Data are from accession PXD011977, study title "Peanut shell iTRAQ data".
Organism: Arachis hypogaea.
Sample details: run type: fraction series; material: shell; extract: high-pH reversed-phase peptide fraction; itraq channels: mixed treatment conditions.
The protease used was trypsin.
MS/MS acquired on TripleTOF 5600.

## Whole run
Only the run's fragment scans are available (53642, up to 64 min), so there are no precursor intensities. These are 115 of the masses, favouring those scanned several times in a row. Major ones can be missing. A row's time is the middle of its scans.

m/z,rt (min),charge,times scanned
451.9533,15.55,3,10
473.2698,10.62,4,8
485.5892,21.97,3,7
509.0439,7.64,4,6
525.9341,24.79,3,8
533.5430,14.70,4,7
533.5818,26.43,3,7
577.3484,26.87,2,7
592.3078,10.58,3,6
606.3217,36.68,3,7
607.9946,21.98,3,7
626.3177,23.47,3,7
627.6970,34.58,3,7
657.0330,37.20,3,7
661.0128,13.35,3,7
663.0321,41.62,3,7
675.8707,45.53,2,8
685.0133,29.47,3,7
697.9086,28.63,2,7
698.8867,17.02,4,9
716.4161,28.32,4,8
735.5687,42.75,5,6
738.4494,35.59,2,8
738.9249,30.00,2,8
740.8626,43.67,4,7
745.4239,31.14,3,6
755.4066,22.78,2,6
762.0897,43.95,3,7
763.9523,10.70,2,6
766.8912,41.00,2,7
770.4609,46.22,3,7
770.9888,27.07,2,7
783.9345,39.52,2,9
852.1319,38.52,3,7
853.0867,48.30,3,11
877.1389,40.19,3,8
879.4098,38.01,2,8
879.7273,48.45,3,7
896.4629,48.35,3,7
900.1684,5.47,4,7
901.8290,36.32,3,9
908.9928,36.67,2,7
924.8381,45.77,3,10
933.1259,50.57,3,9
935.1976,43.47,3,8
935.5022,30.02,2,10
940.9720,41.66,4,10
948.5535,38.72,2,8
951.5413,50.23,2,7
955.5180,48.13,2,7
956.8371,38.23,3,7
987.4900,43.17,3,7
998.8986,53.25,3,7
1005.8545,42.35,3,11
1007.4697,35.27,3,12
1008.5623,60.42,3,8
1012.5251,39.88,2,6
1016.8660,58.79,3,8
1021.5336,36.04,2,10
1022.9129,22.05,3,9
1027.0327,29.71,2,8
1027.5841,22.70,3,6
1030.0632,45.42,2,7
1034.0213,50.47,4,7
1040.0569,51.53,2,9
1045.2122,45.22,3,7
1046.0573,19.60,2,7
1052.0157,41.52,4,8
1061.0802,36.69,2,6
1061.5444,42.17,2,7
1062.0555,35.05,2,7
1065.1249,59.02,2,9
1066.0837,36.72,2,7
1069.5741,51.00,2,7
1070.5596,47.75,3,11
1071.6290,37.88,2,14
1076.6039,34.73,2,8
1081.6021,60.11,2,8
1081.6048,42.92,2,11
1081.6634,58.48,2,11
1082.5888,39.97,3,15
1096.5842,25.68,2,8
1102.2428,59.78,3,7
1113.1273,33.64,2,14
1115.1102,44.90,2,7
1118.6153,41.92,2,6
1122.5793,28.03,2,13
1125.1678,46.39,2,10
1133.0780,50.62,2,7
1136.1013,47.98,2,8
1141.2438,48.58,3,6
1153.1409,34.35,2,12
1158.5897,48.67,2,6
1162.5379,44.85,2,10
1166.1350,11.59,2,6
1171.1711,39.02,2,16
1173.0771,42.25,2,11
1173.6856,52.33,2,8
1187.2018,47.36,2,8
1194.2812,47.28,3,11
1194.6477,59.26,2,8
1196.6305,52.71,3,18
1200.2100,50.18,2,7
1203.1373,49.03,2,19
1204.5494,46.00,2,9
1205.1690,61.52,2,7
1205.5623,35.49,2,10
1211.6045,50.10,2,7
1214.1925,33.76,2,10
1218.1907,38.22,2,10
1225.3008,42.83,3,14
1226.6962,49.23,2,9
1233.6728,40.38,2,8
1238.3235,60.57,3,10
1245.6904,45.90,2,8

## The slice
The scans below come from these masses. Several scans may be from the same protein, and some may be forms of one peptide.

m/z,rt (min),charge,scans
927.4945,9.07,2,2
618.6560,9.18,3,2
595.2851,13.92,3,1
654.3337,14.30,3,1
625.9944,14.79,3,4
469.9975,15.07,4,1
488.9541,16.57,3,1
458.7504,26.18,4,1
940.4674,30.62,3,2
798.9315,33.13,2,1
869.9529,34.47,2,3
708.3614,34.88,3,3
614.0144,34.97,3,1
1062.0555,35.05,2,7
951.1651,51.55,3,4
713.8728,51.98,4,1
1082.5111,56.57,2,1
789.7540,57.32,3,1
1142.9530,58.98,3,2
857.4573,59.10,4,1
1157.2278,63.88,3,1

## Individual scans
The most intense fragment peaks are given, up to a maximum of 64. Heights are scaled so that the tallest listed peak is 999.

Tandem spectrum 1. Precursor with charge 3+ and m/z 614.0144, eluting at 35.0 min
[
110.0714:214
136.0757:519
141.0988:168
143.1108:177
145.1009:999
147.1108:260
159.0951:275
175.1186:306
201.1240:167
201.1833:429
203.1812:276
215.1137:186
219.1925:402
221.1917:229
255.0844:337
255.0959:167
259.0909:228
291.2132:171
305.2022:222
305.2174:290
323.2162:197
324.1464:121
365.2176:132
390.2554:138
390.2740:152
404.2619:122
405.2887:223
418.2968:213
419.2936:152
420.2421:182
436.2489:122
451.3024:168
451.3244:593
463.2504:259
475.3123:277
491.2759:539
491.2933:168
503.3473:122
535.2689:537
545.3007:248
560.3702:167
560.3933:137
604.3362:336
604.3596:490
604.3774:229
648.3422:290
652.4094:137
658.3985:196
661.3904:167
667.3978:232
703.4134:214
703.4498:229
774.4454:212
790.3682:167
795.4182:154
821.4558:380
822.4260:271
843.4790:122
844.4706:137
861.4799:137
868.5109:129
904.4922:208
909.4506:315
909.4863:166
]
Peptide candidates:
1) [iTRAQ8plex]-VAEGATALYIEQLR isolated at M+2 [very high, 99%]
From: Conserved oligomeric Golgi complex subunit 7 (Ahy_B03g067537, A0A445A727)
Assignments:
175.1186 y1
545.3007 y4
658.3985 y5
821.4558 y6
475.3123 b2
604.3596 b3
661.3904 b4
904.4922 b7
136.0757 imm. Y

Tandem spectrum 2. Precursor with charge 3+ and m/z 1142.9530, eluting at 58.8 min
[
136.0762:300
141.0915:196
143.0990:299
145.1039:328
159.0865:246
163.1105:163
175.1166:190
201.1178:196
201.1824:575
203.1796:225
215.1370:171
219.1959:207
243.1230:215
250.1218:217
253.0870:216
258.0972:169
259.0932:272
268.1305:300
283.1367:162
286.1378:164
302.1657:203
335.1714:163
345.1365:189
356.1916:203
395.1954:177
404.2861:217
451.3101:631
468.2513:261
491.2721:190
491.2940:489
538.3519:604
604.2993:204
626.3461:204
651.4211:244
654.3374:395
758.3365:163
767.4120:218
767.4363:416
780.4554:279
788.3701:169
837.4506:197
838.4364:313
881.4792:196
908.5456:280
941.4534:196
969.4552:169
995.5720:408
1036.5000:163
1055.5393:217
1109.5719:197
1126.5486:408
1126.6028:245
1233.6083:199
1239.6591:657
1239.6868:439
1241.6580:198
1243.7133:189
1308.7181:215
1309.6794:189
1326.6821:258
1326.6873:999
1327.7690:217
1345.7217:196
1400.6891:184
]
Peptide candidates:
1) [iTRAQ8plex]-WYLGGSSAISPSTISSLATTFSQELSK[iTRAQ8plex] [high, 90%]
From: Chalcone-flavonone isomerase family protein (Chi, G3LT02)
Assignments:
451.3101 y1
538.3519 y2
908.5456 y5
995.5720 y6
491.2940 b1
767.4363 b3
881.4792 b5
1055.5393 b7
1126.6028 b8
1239.6591 b9
1326.6873 b10
268.1305 int(PST-H2O)
286.1378 int(PST)
345.1365 int(SQE)
136.0762 imm. Y

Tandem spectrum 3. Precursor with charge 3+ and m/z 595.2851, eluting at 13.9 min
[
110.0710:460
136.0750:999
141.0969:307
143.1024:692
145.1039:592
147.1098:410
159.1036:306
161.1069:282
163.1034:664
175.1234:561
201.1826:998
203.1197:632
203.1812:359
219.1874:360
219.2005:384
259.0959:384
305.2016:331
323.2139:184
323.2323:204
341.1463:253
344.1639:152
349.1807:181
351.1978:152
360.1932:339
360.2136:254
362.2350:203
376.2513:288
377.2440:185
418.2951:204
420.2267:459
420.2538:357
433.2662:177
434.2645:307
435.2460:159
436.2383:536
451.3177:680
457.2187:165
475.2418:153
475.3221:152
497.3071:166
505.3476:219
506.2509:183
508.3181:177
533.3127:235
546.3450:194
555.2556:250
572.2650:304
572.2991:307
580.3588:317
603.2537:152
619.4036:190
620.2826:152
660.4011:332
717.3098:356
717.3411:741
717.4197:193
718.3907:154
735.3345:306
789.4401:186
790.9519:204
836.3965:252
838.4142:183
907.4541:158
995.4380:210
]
Peptide candidates:
1) [iTRAQ8plex]-LQNEYDPNEMAR [very high, 99%]
From: non-specific serine/threonine protein kinase (Ahy_A05g023165, A0A445D2P2)
Assignments:
620.2826 y5
717.3411 y6
995.4380 y8
418.2951 b1
546.3450 b2
660.4011 b3
789.4401 b4
603.2537 y5-NH3
136.0750 imm. Y

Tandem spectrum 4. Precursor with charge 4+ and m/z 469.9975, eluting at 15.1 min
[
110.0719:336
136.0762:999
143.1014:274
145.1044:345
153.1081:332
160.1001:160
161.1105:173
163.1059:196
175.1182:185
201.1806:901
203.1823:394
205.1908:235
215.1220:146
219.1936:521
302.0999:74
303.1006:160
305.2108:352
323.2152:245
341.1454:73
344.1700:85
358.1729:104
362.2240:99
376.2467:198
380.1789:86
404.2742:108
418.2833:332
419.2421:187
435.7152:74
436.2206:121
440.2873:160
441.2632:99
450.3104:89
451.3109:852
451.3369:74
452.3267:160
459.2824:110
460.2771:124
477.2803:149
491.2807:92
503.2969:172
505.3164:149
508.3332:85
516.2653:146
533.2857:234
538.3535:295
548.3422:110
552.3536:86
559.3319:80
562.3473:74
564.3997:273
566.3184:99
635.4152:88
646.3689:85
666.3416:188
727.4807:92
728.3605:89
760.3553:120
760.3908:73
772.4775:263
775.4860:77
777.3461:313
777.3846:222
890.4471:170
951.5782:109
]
Peptide candidates:
1) [iTRAQ8plex]-NGGEDLVDAYSK[iTRAQ8plex] isolated at M+1 [very low, 20%]
2) [iTRAQ8plex]-N[Deamidated]GGEDLVDAYSK[iTRAQ8plex] [very low, 5%]
3) none of these [moderate, 75%]
From: Putative serine protease (DS421_19g670170, A0A6B9VEQ8), if the peptide is right
Assignments, assuming the first:
451.3109 y1
538.3535 y2
890.4471 b6
516.2653 b3-NH3
760.3553 b5-NH3
136.0762 imm. Y
305.2108 intact tag

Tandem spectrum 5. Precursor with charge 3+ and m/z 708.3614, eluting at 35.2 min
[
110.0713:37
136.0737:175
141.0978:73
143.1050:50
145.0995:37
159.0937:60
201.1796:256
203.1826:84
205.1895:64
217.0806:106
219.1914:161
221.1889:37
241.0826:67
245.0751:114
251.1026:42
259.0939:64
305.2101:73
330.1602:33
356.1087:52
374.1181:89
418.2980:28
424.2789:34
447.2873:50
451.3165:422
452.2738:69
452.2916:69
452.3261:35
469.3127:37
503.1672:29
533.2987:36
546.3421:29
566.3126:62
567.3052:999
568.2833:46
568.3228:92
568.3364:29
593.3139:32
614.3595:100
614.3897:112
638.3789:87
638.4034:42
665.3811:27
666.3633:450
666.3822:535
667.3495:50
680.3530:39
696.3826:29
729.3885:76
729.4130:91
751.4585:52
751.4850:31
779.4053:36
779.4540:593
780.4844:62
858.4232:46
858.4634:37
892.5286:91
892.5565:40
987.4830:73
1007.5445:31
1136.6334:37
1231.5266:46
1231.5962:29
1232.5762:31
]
Peptide candidates:
1) [iTRAQ8plex]-FDVLINEEEDYK[iTRAQ8plex] isolated at M+1 [low, 55%]
2) [iTRAQ8plex]-FDVLIN[Deamidated]EEEDYK[iTRAQ8plex] [very low, 30%]
From: Tyrosinase copper-binding domain-containing protein (Ahy_A03g010959, A0A445DP80)
Assignments, assuming the first:
451.3165 y1
614.3897 y2
729.4130 y3
858.4634 y4
987.4830 y5
452.2738 b1
567.3052 b2
666.3822 b3
779.4540 b4
892.5565 b5
424.2789 a1
638.3789 a3
217.0806 int(ED-CO)
241.0826 int(EE-H2O)
245.0751 int(ED)
259.0939 int(EE)
356.1087 int(EED-H2O)
374.1181 int(EED)
136.0737 imm. Y

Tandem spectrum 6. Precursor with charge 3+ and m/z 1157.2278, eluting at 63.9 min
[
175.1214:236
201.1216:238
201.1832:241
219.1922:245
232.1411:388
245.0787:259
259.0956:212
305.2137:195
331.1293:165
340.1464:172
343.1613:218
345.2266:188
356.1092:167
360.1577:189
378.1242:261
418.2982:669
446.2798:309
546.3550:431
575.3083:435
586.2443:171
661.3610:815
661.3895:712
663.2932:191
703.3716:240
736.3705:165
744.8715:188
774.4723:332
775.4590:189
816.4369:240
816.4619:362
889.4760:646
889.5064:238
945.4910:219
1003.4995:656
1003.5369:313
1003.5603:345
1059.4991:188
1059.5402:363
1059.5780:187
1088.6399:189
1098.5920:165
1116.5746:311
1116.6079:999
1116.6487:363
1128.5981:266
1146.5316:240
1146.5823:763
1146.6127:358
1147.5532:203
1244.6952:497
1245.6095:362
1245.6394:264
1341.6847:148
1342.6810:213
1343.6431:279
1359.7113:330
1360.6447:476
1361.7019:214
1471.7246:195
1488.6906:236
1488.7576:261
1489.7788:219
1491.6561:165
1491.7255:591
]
Peptide candidates:
1) [iTRAQ8plex]-IQDIDNLQDEMMDLMDVSNEIQETLGR [very high, 99%]
From: Charged multivesicular body protein (Ahy_A09g042820, A0A445BGU2)
Assignments:
175.1214 y1
232.1411 y2
345.2266 y3
446.2798 y4
575.3083 y5
703.3716 y6
816.4619 y7
945.4910 y8
1059.5402 y9
1146.5823 y10
1245.6394 y11
1360.6447 y12
1491.7255 y13
418.2982 b1
546.3550 b2
661.3895 b3
774.4723 b4
889.5064 b5
1003.5369 b6
1116.6079 b7
1244.6952 b8
1359.7113 b9
1488.7576 b10
1343.6431 y12-NH3
1098.5920 b7-H2O
1341.6847 b9-H2O
1342.6810 b9-NH3
1471.7246 b10-NH3
245.0787 int(DE)
343.1613 int(IDN)
360.1577 int(MDL)
305.2137 intact tag

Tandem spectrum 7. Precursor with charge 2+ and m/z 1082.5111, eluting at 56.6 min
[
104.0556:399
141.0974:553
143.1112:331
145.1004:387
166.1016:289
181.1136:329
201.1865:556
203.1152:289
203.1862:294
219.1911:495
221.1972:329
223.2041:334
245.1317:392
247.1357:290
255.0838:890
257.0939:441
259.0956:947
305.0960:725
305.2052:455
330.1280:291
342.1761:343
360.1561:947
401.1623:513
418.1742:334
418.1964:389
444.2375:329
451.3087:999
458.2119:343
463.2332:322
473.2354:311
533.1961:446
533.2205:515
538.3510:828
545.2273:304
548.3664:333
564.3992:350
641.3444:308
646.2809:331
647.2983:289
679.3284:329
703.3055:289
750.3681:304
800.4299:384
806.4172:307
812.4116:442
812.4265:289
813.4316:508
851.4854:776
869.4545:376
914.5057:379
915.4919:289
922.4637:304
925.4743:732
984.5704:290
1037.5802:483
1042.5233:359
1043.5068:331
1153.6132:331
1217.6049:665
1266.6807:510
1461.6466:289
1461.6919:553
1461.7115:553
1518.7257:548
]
Peptide candidates:
1) [Acetyl]-MMLDLGPFSSENFDSK[iTRAQ8plex] [high, 90%]
From: Conserved oligomeric Golgi complex subunit 7 (Ahy_B03g067537, A0A445A727)
Assignments:
451.3087 y1
538.3510 y2
800.4299 y4
914.5057 y5
1043.5068 y6
1217.6049 y8
1461.7115 y10
1518.7257 y11
305.0960 b2
418.1742 b3
646.2809 b5
703.3055 b6
104.0556 imm. M

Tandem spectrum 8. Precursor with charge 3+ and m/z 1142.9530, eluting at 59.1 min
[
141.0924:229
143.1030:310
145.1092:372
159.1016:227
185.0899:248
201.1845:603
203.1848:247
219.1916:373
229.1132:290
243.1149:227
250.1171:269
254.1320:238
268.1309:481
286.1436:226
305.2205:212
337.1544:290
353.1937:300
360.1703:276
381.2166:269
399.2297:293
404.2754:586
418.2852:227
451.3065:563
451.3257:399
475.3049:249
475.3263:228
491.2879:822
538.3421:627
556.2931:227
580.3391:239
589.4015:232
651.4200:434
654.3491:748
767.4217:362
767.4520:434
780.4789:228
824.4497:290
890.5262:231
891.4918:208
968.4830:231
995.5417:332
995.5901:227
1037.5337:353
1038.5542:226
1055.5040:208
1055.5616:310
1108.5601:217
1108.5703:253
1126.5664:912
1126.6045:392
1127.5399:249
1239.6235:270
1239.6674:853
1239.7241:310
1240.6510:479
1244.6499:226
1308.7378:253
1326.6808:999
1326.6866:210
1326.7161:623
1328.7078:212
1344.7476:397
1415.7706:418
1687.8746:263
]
Same precursor as scan 2 and at about the same time. Shared peaks include scan 2's b1, b3, b7, b9, b10 and y2.
Peptide candidates:
1) [iTRAQ8plex]-WYLGGSSAISPSTISSLATTFSQELSK[iTRAQ8plex] [very high, 99%]
From: Chalcone-flavonone isomerase family protein (Chi, G3LT02)
Assignments:
451.3257 y1
538.3421 y2
780.4789 y4
1344.7476 y9
1415.7706 y10
491.2879 b1
654.3491 b2
767.4520 b3
824.4497 b4
1055.5616 b7
1126.5664 b8
1239.6674 b9
1326.6866 b10
890.5262 y5-H2O
891.4918 y5-NH3
1326.7161 y9-H2O
1037.5337 b7-H2O
1108.5703 b8-H2O

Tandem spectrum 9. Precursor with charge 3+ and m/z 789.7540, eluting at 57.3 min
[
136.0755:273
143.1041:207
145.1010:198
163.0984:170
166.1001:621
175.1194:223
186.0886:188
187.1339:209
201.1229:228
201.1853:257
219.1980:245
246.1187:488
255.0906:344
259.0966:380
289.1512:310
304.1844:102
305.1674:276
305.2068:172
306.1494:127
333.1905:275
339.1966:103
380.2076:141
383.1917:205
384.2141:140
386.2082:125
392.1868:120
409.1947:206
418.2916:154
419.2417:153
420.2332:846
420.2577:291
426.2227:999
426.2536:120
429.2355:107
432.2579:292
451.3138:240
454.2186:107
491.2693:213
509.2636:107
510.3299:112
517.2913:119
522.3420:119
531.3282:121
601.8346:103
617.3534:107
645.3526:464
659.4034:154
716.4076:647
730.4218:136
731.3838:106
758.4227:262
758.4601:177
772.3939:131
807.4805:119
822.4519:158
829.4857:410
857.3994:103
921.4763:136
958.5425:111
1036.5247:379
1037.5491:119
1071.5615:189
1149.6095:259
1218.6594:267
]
Peptide candidates:
1) [iTRAQ8plex]-DPQLYDLFNQIGQVVSAR [very high, 99%]
From: Polyadenylate-binding protein (Ahy_A08g037932, A0A445BS64)
Assignments:
175.1194 y1
333.1905 y3
432.2579 y4
531.3282 y5
716.4076 y7
829.4857 y8
1218.6594 y11
420.2332 b1
517.2913 b2
645.3526 b3
758.4227 b4
1036.5247 b6
1149.6095 b7
617.3534 a3
136.0755 imm. Y

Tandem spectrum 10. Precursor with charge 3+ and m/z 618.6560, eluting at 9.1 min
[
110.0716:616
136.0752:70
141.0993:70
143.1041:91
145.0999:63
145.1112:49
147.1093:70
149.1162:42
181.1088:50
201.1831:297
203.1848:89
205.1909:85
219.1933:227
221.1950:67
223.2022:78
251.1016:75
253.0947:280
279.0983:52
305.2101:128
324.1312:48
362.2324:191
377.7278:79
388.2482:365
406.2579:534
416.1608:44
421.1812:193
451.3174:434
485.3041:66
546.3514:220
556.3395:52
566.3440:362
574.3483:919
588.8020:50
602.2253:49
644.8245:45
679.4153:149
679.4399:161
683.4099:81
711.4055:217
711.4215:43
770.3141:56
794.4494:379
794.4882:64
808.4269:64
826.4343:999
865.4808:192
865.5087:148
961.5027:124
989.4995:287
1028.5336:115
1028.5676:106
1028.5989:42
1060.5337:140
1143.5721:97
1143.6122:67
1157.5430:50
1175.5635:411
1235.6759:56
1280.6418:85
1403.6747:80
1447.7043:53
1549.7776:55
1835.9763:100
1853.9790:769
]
Peptide candidates:
1) [iTRAQ8plex]-TPAHDYADLDK[iTRAQ8plex] [very high, 99%]
From: Tyrosinase copper-binding domain-containing protein (Ahy_A03g010959, A0A445DP80)
Assignments:
451.3174 y1
566.3440 y2
794.4494 y4
865.4808 y5
1028.5676 y6
1143.5721 y7
1280.6418 y8
406.2579 b1
574.3483 b3
711.4055 b4
826.4343 b5
989.4995 b6
1060.5337 b7
1175.5635 b8
644.8245 b9++
1403.6747 b10
485.3041 b2-H2O
556.3395 b3-H2O
808.4269 b5-H2O
1157.5430 b8-H2O
546.3514 a3
683.4099 a4
961.5027 a6
1853.9790 precursor
251.1016 int(DY-CO)
253.0947 int(HD)
279.0983 int(DY)
324.1312 int(AHD)
421.1812 int(PAHD)
110.0716 imm. H
136.0752 imm. Y
305.2101 intact tag

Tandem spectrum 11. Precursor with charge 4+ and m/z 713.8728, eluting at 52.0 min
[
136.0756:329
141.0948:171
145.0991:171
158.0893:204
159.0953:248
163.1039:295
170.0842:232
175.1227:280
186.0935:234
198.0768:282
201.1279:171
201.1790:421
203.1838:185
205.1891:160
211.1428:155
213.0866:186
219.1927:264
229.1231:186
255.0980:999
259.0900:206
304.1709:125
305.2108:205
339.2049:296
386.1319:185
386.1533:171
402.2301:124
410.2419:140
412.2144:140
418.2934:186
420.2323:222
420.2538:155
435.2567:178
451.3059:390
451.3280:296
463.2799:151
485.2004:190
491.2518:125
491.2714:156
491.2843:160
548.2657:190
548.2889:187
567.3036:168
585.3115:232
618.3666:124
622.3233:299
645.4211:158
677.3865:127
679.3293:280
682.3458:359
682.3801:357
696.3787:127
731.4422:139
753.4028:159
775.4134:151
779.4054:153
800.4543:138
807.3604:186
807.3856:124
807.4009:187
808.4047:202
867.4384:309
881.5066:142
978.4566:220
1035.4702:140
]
Peptide candidates:
1) [iTRAQ8plex]-DAMGQPMPIQALATALANAPPGQQR isolated at M+1 [high, 85%]
2) none of these [very low, 15%]
From: Polyadenylate-binding protein (Ahy_A08g037932, A0A445BS64)
Assignments:
585.3115 y5
682.3458 y6
753.4028 y7
867.4384 y8
420.2323 b1
491.2714 b2
622.3233 b3
679.3293 b4
807.4009 b5
1035.4702 b7
158.0893 y1-NH3
463.2799 a2
305.2108 intact tag
808.4047 b5 iso1

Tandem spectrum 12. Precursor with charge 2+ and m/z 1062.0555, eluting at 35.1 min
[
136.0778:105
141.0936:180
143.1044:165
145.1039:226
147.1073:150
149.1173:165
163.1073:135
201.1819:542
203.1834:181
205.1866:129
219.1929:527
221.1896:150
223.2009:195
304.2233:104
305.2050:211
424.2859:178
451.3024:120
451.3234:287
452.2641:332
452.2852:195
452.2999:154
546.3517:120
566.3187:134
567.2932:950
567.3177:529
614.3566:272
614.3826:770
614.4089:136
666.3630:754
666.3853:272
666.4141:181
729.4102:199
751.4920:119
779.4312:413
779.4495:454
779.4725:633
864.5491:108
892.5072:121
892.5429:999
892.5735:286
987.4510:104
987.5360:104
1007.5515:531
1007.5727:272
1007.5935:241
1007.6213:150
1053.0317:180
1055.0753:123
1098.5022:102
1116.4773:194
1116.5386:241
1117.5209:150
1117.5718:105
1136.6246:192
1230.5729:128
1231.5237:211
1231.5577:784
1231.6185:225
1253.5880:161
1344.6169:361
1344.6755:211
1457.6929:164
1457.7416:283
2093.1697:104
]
Peptide candidates:
1) [iTRAQ8plex]-FDVLIN[Deamidated]EEEDYK[iTRAQ8plex] [very high, 99%]
From: Tyrosinase copper-binding domain-containing protein (Ahy_A03g010959, A0A445DP80)
Assignments:
451.3234 y1
614.3826 y2
729.4102 y3
1116.5386 y6
1231.5577 y7
1457.7416 y9
452.2852 b1
567.3177 b2
666.3853 b3
779.4495 b4
892.5429 b5
1007.5727 b6
1136.6246 b7
424.2859 a1
864.5491 a5
1053.0317 precursor-H2O++
136.0778 imm. Y

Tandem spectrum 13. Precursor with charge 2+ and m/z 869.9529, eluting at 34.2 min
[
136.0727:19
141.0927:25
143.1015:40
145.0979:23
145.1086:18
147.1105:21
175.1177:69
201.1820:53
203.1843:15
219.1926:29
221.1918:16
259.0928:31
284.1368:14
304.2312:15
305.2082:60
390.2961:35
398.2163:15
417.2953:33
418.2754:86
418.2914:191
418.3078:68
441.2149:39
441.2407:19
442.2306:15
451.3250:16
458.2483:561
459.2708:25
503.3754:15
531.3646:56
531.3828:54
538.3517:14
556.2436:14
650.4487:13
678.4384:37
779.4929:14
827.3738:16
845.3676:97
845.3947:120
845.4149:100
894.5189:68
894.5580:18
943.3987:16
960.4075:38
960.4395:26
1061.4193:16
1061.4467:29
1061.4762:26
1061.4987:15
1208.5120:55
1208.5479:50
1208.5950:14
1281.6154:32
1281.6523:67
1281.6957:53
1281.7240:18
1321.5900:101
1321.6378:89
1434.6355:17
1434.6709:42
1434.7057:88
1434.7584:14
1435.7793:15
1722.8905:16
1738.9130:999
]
Peptide candidates:
1) [iTRAQ8plex]-IIFTN[Deamidated]GSQDPWR [very high, 99%]
From: Putative serine protease (DS421_19g670170, A0A6B9VEQ8)
Assignments:
175.1177 y1
458.2483 y3
845.3947 y7
960.4075 y8
1061.4762 y9
1208.5479 y10
1321.6378 y11
418.2914 b1
531.3828 b2
678.4384 b3
779.4929 b4
894.5189 b5
1281.6523 b9
441.2149 y3-NH3
556.2436 y4-NH3
827.3738 y7-H2O
943.3987 y8-NH3
390.2961 a1
503.3754 a2
650.4487 a3
305.2082 intact tag

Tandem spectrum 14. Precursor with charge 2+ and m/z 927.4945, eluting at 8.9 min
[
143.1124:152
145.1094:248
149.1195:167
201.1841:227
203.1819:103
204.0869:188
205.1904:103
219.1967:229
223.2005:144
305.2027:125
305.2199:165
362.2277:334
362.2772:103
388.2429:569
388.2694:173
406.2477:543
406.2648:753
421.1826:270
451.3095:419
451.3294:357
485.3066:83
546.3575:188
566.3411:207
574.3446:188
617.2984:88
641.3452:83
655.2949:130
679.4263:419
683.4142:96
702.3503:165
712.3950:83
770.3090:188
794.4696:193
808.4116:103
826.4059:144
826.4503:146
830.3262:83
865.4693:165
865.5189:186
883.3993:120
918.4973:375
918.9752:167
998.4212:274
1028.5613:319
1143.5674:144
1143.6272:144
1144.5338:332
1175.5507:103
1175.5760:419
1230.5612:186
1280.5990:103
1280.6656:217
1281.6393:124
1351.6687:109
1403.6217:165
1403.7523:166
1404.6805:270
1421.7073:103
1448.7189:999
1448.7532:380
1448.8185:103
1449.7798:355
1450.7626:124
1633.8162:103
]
Same neutral mass as scan 10, in a different charge state and at about the same time. Recurring here: that scan's b3, b5, b8, y1, y2, y6, y7 and y8.
Peptide candidates:
1) [iTRAQ8plex]-TPAHDYADLDK[iTRAQ8plex] [very high, 99%]
From: Tyrosinase copper-binding domain-containing protein (Ahy_A03g010959, A0A445DP80)
Assignments:
451.3095 y1
566.3411 y2
679.4263 y3
794.4696 y4
1028.5613 y6
1143.5674 y7
1280.6656 y8
1351.6687 y9
1448.7189 y10
406.2648 b1
574.3446 b3
826.4503 b5
1175.5760 b8
702.3503 b10++
485.3066 b2-H2O
808.4116 b5-H2O
546.3575 a3
918.4973 precursor-H2O++
918.9752 precursor-NH3++
421.1826 int(PAHD)

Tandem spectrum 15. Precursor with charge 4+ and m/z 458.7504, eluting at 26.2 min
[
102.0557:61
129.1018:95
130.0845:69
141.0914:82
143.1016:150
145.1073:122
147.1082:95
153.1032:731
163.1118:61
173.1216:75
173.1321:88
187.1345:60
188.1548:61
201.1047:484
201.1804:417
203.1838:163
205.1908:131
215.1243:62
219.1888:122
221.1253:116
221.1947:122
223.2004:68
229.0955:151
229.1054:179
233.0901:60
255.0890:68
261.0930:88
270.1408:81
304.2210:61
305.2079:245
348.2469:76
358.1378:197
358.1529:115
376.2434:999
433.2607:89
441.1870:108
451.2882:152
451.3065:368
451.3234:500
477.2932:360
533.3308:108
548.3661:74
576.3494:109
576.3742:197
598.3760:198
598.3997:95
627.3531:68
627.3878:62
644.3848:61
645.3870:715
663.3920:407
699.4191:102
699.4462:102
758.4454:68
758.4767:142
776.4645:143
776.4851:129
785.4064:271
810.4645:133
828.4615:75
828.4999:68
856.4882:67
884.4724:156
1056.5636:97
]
Peptide candidates: none found

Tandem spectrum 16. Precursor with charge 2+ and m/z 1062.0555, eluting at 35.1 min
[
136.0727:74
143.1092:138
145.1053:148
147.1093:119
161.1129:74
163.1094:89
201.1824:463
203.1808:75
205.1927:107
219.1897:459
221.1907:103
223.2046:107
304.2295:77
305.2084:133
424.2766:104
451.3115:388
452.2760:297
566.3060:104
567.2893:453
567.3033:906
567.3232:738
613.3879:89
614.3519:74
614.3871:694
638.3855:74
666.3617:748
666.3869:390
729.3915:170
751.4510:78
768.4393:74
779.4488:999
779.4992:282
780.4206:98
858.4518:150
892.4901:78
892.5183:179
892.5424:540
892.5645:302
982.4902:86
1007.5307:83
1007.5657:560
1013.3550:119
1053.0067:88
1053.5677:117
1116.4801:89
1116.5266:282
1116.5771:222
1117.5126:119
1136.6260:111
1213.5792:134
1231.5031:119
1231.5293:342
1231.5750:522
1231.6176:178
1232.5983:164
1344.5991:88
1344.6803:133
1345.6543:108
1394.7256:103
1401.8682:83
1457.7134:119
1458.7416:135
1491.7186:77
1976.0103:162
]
Same precursor as scan 12 and at about the same time. The peaks in common include that scan's b5, b6, b7, y1, y2, y6, y7 and y9.
Peptide candidates:
1) [iTRAQ8plex]-FDVLIN[Deamidated]EEEDYK[iTRAQ8plex] [very high, 99%]
From: Tyrosinase copper-binding domain-containing protein (Ahy_A03g010959, A0A445DP80)
Assignments:
451.3115 y1
614.3871 y2
858.4518 y4
1116.5266 y6
1231.5750 y7
1457.7134 y9
452.2760 b1
567.3033 b2
666.3869 b3
779.4488 b4
892.5424 b5
1007.5657 b6
1136.6260 b7
1394.7256 b9
1491.7186 b10-H2O
638.3855 a3

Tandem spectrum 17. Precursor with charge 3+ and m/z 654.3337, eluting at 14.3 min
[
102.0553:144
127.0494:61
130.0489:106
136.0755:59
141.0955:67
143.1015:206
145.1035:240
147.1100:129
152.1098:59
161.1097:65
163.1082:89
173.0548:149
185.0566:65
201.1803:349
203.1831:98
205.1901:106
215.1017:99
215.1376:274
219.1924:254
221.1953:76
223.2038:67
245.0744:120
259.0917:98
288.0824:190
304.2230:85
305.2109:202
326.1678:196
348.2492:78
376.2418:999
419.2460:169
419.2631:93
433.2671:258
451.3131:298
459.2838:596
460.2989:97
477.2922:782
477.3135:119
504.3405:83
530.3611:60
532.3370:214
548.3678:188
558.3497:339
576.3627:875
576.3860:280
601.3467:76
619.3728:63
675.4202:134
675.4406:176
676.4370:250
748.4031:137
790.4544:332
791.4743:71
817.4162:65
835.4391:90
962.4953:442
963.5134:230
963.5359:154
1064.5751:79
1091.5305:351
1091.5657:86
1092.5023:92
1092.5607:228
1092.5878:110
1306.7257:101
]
Peptide candidates:
1) [iTRAQ8plex]-NLSESMSDDNLK[iTRAQ8plex] [high, 90%]
From: Polyadenylate-binding protein (Ahy_A08g037932, A0A445BS64)
Assignments:
451.3131 y1
419.2631 b1
532.3370 b2
619.3728 b3
748.4031 b4
835.4391 b5
601.3467 b3-H2O
817.4162 b5-H2O
504.3405 a2
102.0553 imm. E
305.2109 intact tag

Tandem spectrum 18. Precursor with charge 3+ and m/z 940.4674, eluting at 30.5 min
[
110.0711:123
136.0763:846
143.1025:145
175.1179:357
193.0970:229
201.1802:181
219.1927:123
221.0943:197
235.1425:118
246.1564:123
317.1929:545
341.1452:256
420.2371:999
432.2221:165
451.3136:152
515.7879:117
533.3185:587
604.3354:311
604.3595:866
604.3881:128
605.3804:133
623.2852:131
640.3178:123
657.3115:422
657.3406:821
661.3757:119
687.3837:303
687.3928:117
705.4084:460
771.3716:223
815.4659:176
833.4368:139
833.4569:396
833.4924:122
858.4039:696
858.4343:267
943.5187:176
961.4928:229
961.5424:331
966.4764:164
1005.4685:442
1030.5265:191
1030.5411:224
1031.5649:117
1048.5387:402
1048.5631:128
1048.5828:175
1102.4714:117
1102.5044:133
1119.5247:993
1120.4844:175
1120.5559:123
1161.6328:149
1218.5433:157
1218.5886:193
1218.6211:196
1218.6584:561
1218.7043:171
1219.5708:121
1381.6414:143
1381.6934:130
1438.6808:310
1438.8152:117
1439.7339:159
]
Peptide candidates:
1) [iTRAQ8plex]-DLATQQSLGYGYVNFSNPQDAAR [very high, 99%]
From: Polyadenylate-binding protein (Ahy_A08g037932, A0A445BS64)
Assignments:
175.1179 y1
246.1564 y2
317.1929 y3
432.2221 y4
657.3406 y6
771.3716 y7
858.4039 y8
1005.4685 y9
1119.5247 y10
1218.5886 y11
1381.6414 y12
1438.6808 y13
420.2371 b1
533.3185 b2
604.3595 b3
705.4084 b4
833.4569 b5
961.5424 b6
1048.5631 b7
1161.6328 b8
1218.6584 b9
1102.5044 y10-NH3
687.3928 b4-H2O
815.4659 b5-H2O
943.5187 b6-H2O
1030.5411 b7-H2O
341.1452 int(PQD)
136.0763 imm. Y

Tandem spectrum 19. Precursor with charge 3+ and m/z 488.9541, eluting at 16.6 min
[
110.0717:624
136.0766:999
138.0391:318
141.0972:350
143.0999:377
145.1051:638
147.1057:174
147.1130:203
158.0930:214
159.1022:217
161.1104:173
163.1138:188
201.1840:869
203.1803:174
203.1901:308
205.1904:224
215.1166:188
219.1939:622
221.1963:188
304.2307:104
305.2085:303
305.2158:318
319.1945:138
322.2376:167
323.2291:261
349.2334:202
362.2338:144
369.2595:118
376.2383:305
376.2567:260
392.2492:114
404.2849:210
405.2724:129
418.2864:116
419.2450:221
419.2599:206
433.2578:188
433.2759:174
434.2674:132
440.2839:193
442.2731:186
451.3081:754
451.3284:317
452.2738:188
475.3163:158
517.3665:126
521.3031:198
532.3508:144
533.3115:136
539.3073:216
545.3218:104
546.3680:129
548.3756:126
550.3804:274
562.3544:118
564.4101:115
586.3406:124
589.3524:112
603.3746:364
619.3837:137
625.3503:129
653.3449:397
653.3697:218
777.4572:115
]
Peptide candidates: unidentified

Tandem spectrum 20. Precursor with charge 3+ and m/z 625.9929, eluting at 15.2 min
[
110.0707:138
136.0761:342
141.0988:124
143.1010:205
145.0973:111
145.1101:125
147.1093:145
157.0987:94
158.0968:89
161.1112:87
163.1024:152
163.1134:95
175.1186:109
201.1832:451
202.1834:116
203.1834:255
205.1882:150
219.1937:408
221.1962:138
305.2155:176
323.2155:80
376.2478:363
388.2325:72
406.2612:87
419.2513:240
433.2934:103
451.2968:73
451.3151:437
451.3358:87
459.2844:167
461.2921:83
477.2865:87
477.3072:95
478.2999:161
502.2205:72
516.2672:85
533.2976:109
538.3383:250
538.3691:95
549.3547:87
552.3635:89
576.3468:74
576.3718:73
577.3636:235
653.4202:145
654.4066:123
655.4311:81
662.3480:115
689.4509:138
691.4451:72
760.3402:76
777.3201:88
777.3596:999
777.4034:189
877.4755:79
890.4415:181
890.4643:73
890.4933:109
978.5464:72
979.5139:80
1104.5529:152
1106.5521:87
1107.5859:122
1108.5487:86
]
Peptide candidates:
1) [iTRAQ8plex]-NGGEDLVDAYSK[iTRAQ8plex] [very high, 99%]
From: Putative serine protease (DS421_19g670170, A0A6B9VEQ8)
Assignments:
451.3151 y1
538.3383 y2
419.2513 b1
533.2976 b3
662.3480 b4
777.3596 b5
890.4415 b6
1104.5529 b8
516.2672 b3-NH3
760.3402 b5-NH3
136.0761 imm. Y

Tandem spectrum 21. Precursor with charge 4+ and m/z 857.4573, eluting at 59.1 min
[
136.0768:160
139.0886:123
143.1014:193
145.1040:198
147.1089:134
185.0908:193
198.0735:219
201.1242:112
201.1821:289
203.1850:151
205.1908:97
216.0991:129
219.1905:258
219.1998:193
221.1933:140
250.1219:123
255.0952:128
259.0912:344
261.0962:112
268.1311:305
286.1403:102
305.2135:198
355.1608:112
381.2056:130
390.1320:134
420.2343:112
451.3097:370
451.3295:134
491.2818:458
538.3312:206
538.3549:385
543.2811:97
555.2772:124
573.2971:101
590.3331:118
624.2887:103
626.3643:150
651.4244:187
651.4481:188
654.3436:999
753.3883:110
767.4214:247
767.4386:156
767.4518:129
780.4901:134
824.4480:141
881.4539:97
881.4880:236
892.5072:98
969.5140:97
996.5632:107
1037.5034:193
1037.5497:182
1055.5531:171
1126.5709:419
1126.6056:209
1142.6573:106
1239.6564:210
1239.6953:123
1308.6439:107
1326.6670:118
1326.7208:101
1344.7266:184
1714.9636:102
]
The same neutral mass as scan 2, at another charge and at about the same time. The peaks in common include that scan's b3, b5, b7, b9, y1 and y2.
Peptide candidates:
1) [iTRAQ8plex]-WYLGGSSAISPSTISSLATTFSQELSK[iTRAQ8plex] [very high, 99%]
From: Chalcone-flavonone isomerase family protein (Chi, G3LT02)
Assignments:
451.3097 y1
538.3549 y2
651.4244 y3
780.4901 y4
1142.6573 y7
1344.7266 y9
654.3436 b2
767.4386 b3
824.4480 b4
881.4880 b5
1055.5531 b7
1126.5709 b8
1239.6564 b9
1326.7208 b10
1037.5497 b7-H2O
626.3643 a2
268.1311 int(PST-H2O)
286.1403 int(PST)
136.0768 imm. Y
305.2135 intact tag

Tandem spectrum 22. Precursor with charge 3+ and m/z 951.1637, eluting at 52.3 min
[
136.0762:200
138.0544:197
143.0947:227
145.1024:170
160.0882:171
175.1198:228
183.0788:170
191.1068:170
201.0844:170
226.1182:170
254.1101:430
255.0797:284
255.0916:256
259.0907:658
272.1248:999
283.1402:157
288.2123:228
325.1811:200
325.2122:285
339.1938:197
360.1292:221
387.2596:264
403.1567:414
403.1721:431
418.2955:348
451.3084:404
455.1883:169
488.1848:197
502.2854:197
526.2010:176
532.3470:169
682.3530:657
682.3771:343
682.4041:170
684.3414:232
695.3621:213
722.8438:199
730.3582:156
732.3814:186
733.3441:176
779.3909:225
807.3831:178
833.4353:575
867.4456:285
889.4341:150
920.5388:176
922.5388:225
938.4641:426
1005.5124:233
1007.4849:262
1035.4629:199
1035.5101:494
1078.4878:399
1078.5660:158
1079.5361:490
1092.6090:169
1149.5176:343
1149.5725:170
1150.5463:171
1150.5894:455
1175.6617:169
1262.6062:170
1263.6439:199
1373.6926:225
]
Peptide candidates:
1) [iTRAQ8plex]-DAMGQPMPIQALATALANAPPGQQR [high, 90%]
From: Polyadenylate-binding protein (Ahy_A08g037932, A0A445BS64)
Assignments:
175.1198 y1
682.3530 y6
867.4456 y8
938.4641 y9
807.3831 b5
1035.5101 b7
1373.6926 b10
1078.5660 y21-NH3++

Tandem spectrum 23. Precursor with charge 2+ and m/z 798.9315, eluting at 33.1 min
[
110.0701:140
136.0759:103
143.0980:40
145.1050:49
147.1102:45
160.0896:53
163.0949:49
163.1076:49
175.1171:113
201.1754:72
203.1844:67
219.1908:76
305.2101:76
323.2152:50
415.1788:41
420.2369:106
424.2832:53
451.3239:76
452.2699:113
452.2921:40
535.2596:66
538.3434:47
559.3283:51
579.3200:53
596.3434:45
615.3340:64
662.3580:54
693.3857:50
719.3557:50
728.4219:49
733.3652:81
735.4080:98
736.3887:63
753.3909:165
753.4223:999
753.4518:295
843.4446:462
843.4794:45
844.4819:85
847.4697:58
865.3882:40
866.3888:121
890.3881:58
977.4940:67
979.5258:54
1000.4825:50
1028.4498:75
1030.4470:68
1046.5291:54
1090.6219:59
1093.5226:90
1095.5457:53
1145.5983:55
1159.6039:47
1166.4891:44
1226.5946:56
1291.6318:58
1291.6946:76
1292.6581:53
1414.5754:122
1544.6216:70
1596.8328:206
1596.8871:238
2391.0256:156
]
Peptide candidates:
1) [iTRAQ8plex]-FYIDPPGLVDR isolated at M+1 [very high, 98%]
From: Pseudouridine synthase I TruA alpha/beta domain-containing protein (Ahy_B01g055209, A0A445AVI6)
Assignments:
175.1171 y1
559.3283 y5
753.4223 y7
452.2699 b1
615.3340 b2
728.4219 b3
843.4446 b4
735.4080 y7-H2O
736.3887 y7-NH3
424.2832 a1
136.0759 imm. Y
305.2101 intact tag

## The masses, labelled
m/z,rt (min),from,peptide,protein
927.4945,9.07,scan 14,[iTRAQ8plex]-TPAHDYADLDK[iTRAQ8plex],Tyrosinase copper-binding domain-containing protein (A0A445DP80)
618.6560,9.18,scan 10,[iTRAQ8plex]-TPAHDYADLDK[iTRAQ8plex],Tyrosinase copper-binding domain-containing protein (A0A445DP80)
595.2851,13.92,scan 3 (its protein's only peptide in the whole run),[iTRAQ8plex]-LQNEYDPNEMAR,non-specific serine/threonine protein kinase (A0A445D2P2) (rests on one peptide)
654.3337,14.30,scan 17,[iTRAQ8plex]-NLSESMSDDNLK[iTRAQ8plex],Polyadenylate-binding protein (A0A445BS64)
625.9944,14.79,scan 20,[iTRAQ8plex]-NGGEDLVDAYSK[iTRAQ8plex],Putative serine protease (A0A6B9VEQ8)
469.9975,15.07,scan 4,[iTRAQ8plex]-NGGEDLVDAYSK[iTRAQ8plex] isolated at M+1 (only a guess),"Putative serine protease (A0A6B9VEQ8), if the peptide is right"
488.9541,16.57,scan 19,not assigned,-
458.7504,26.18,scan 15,not assigned,-
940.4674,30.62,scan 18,[iTRAQ8plex]-DLATQQSLGYGYVNFSNPQDAAR,Polyadenylate-binding protein (A0A445BS64)
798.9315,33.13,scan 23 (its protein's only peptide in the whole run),[iTRAQ8plex]-FYIDPPGLVDR isolated at M+1,Pseudouridine synthase I TruA alpha/beta domain-containing protein (A0A445AVI6) (rests on one peptide)
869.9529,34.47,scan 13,[iTRAQ8plex]-IIFTN[Deamidated]GSQDPWR,Putative serine protease (A0A6B9VEQ8)
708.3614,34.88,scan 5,[iTRAQ8plex]-FDVLINEEEDYK[iTRAQ8plex] isolated at M+1 (uncertain),Tyrosinase copper-binding domain-containing protein (A0A445DP80)
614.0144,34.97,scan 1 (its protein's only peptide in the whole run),[iTRAQ8plex]-VAEGATALYIEQLR isolated at M+2,Conserved oligomeric Golgi complex subunit 7 (A0A445A727) (rests on one peptide)
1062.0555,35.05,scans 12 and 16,[iTRAQ8plex]-FDVLIN[Deamidated]EEEDYK[iTRAQ8plex],Tyrosinase copper-binding domain-containing protein (A0A445DP80)
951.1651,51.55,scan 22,[iTRAQ8plex]-DAMGQPMPIQALATALANAPPGQQR,Polyadenylate-binding protein (A0A445BS64)
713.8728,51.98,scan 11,[iTRAQ8plex]-DAMGQPMPIQALATALANAPPGQQR isolated at M+1,Polyadenylate-binding protein (A0A445BS64)
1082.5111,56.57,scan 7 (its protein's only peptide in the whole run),[Acetyl]-MMLDLGPFSSENFDSK[iTRAQ8plex],Conserved oligomeric Golgi complex subunit 7 (A0A445A727) (rests on one peptide)
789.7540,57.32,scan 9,[iTRAQ8plex]-DPQLYDLFNQIGQVVSAR,Polyadenylate-binding protein (A0A445BS64)
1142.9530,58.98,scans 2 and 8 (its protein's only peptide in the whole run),[iTRAQ8plex]-WYLGGSSAISPSTISSLATTFSQELSK[iTRAQ8plex],Chi (rests on one peptide)
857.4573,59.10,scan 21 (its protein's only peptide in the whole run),[iTRAQ8plex]-WYLGGSSAISPSTISSLATTFSQELSK[iTRAQ8plex],Chi (rests on one peptide)
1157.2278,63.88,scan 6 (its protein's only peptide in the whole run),[iTRAQ8plex]-IQDIDNLQDEMMDLMDVSNEIQETLGR,Charged multivesicular body protein (A0A445BGU2) (rests on one peptide)

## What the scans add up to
- Scans 1 and 7: 2 peptides of Conserved oligomeric Golgi complex subunit 7 (Ahy_B03g067537, A0A445A727). These scans cover residues 1-16 and 743-756 of its 832 residues.
- Scans 5, 10, 12, 14 and 16: 2 peptides of Tyrosinase copper-binding domain-containing protein (Ahy_A03g010959, A0A445DP80). These scans cover residues 129-139 and 486-497 of its 573 residues.
- Scans 9, 11, 17, 18 and 22: 4 peptides of Polyadenylate-binding protein (Ahy_A08g037932, A0A445BS64). These scans cover residues 41-58, 62-84, 214-225 and 535-559 of its 640 residues.
- Scans 13 and 20: 2 peptides of Putative serine protease (DS421_19g670170, A0A6B9VEQ8). These scans cover residues 293-304 and 403-414 of its 492 residues. Scan 4 may belong here too.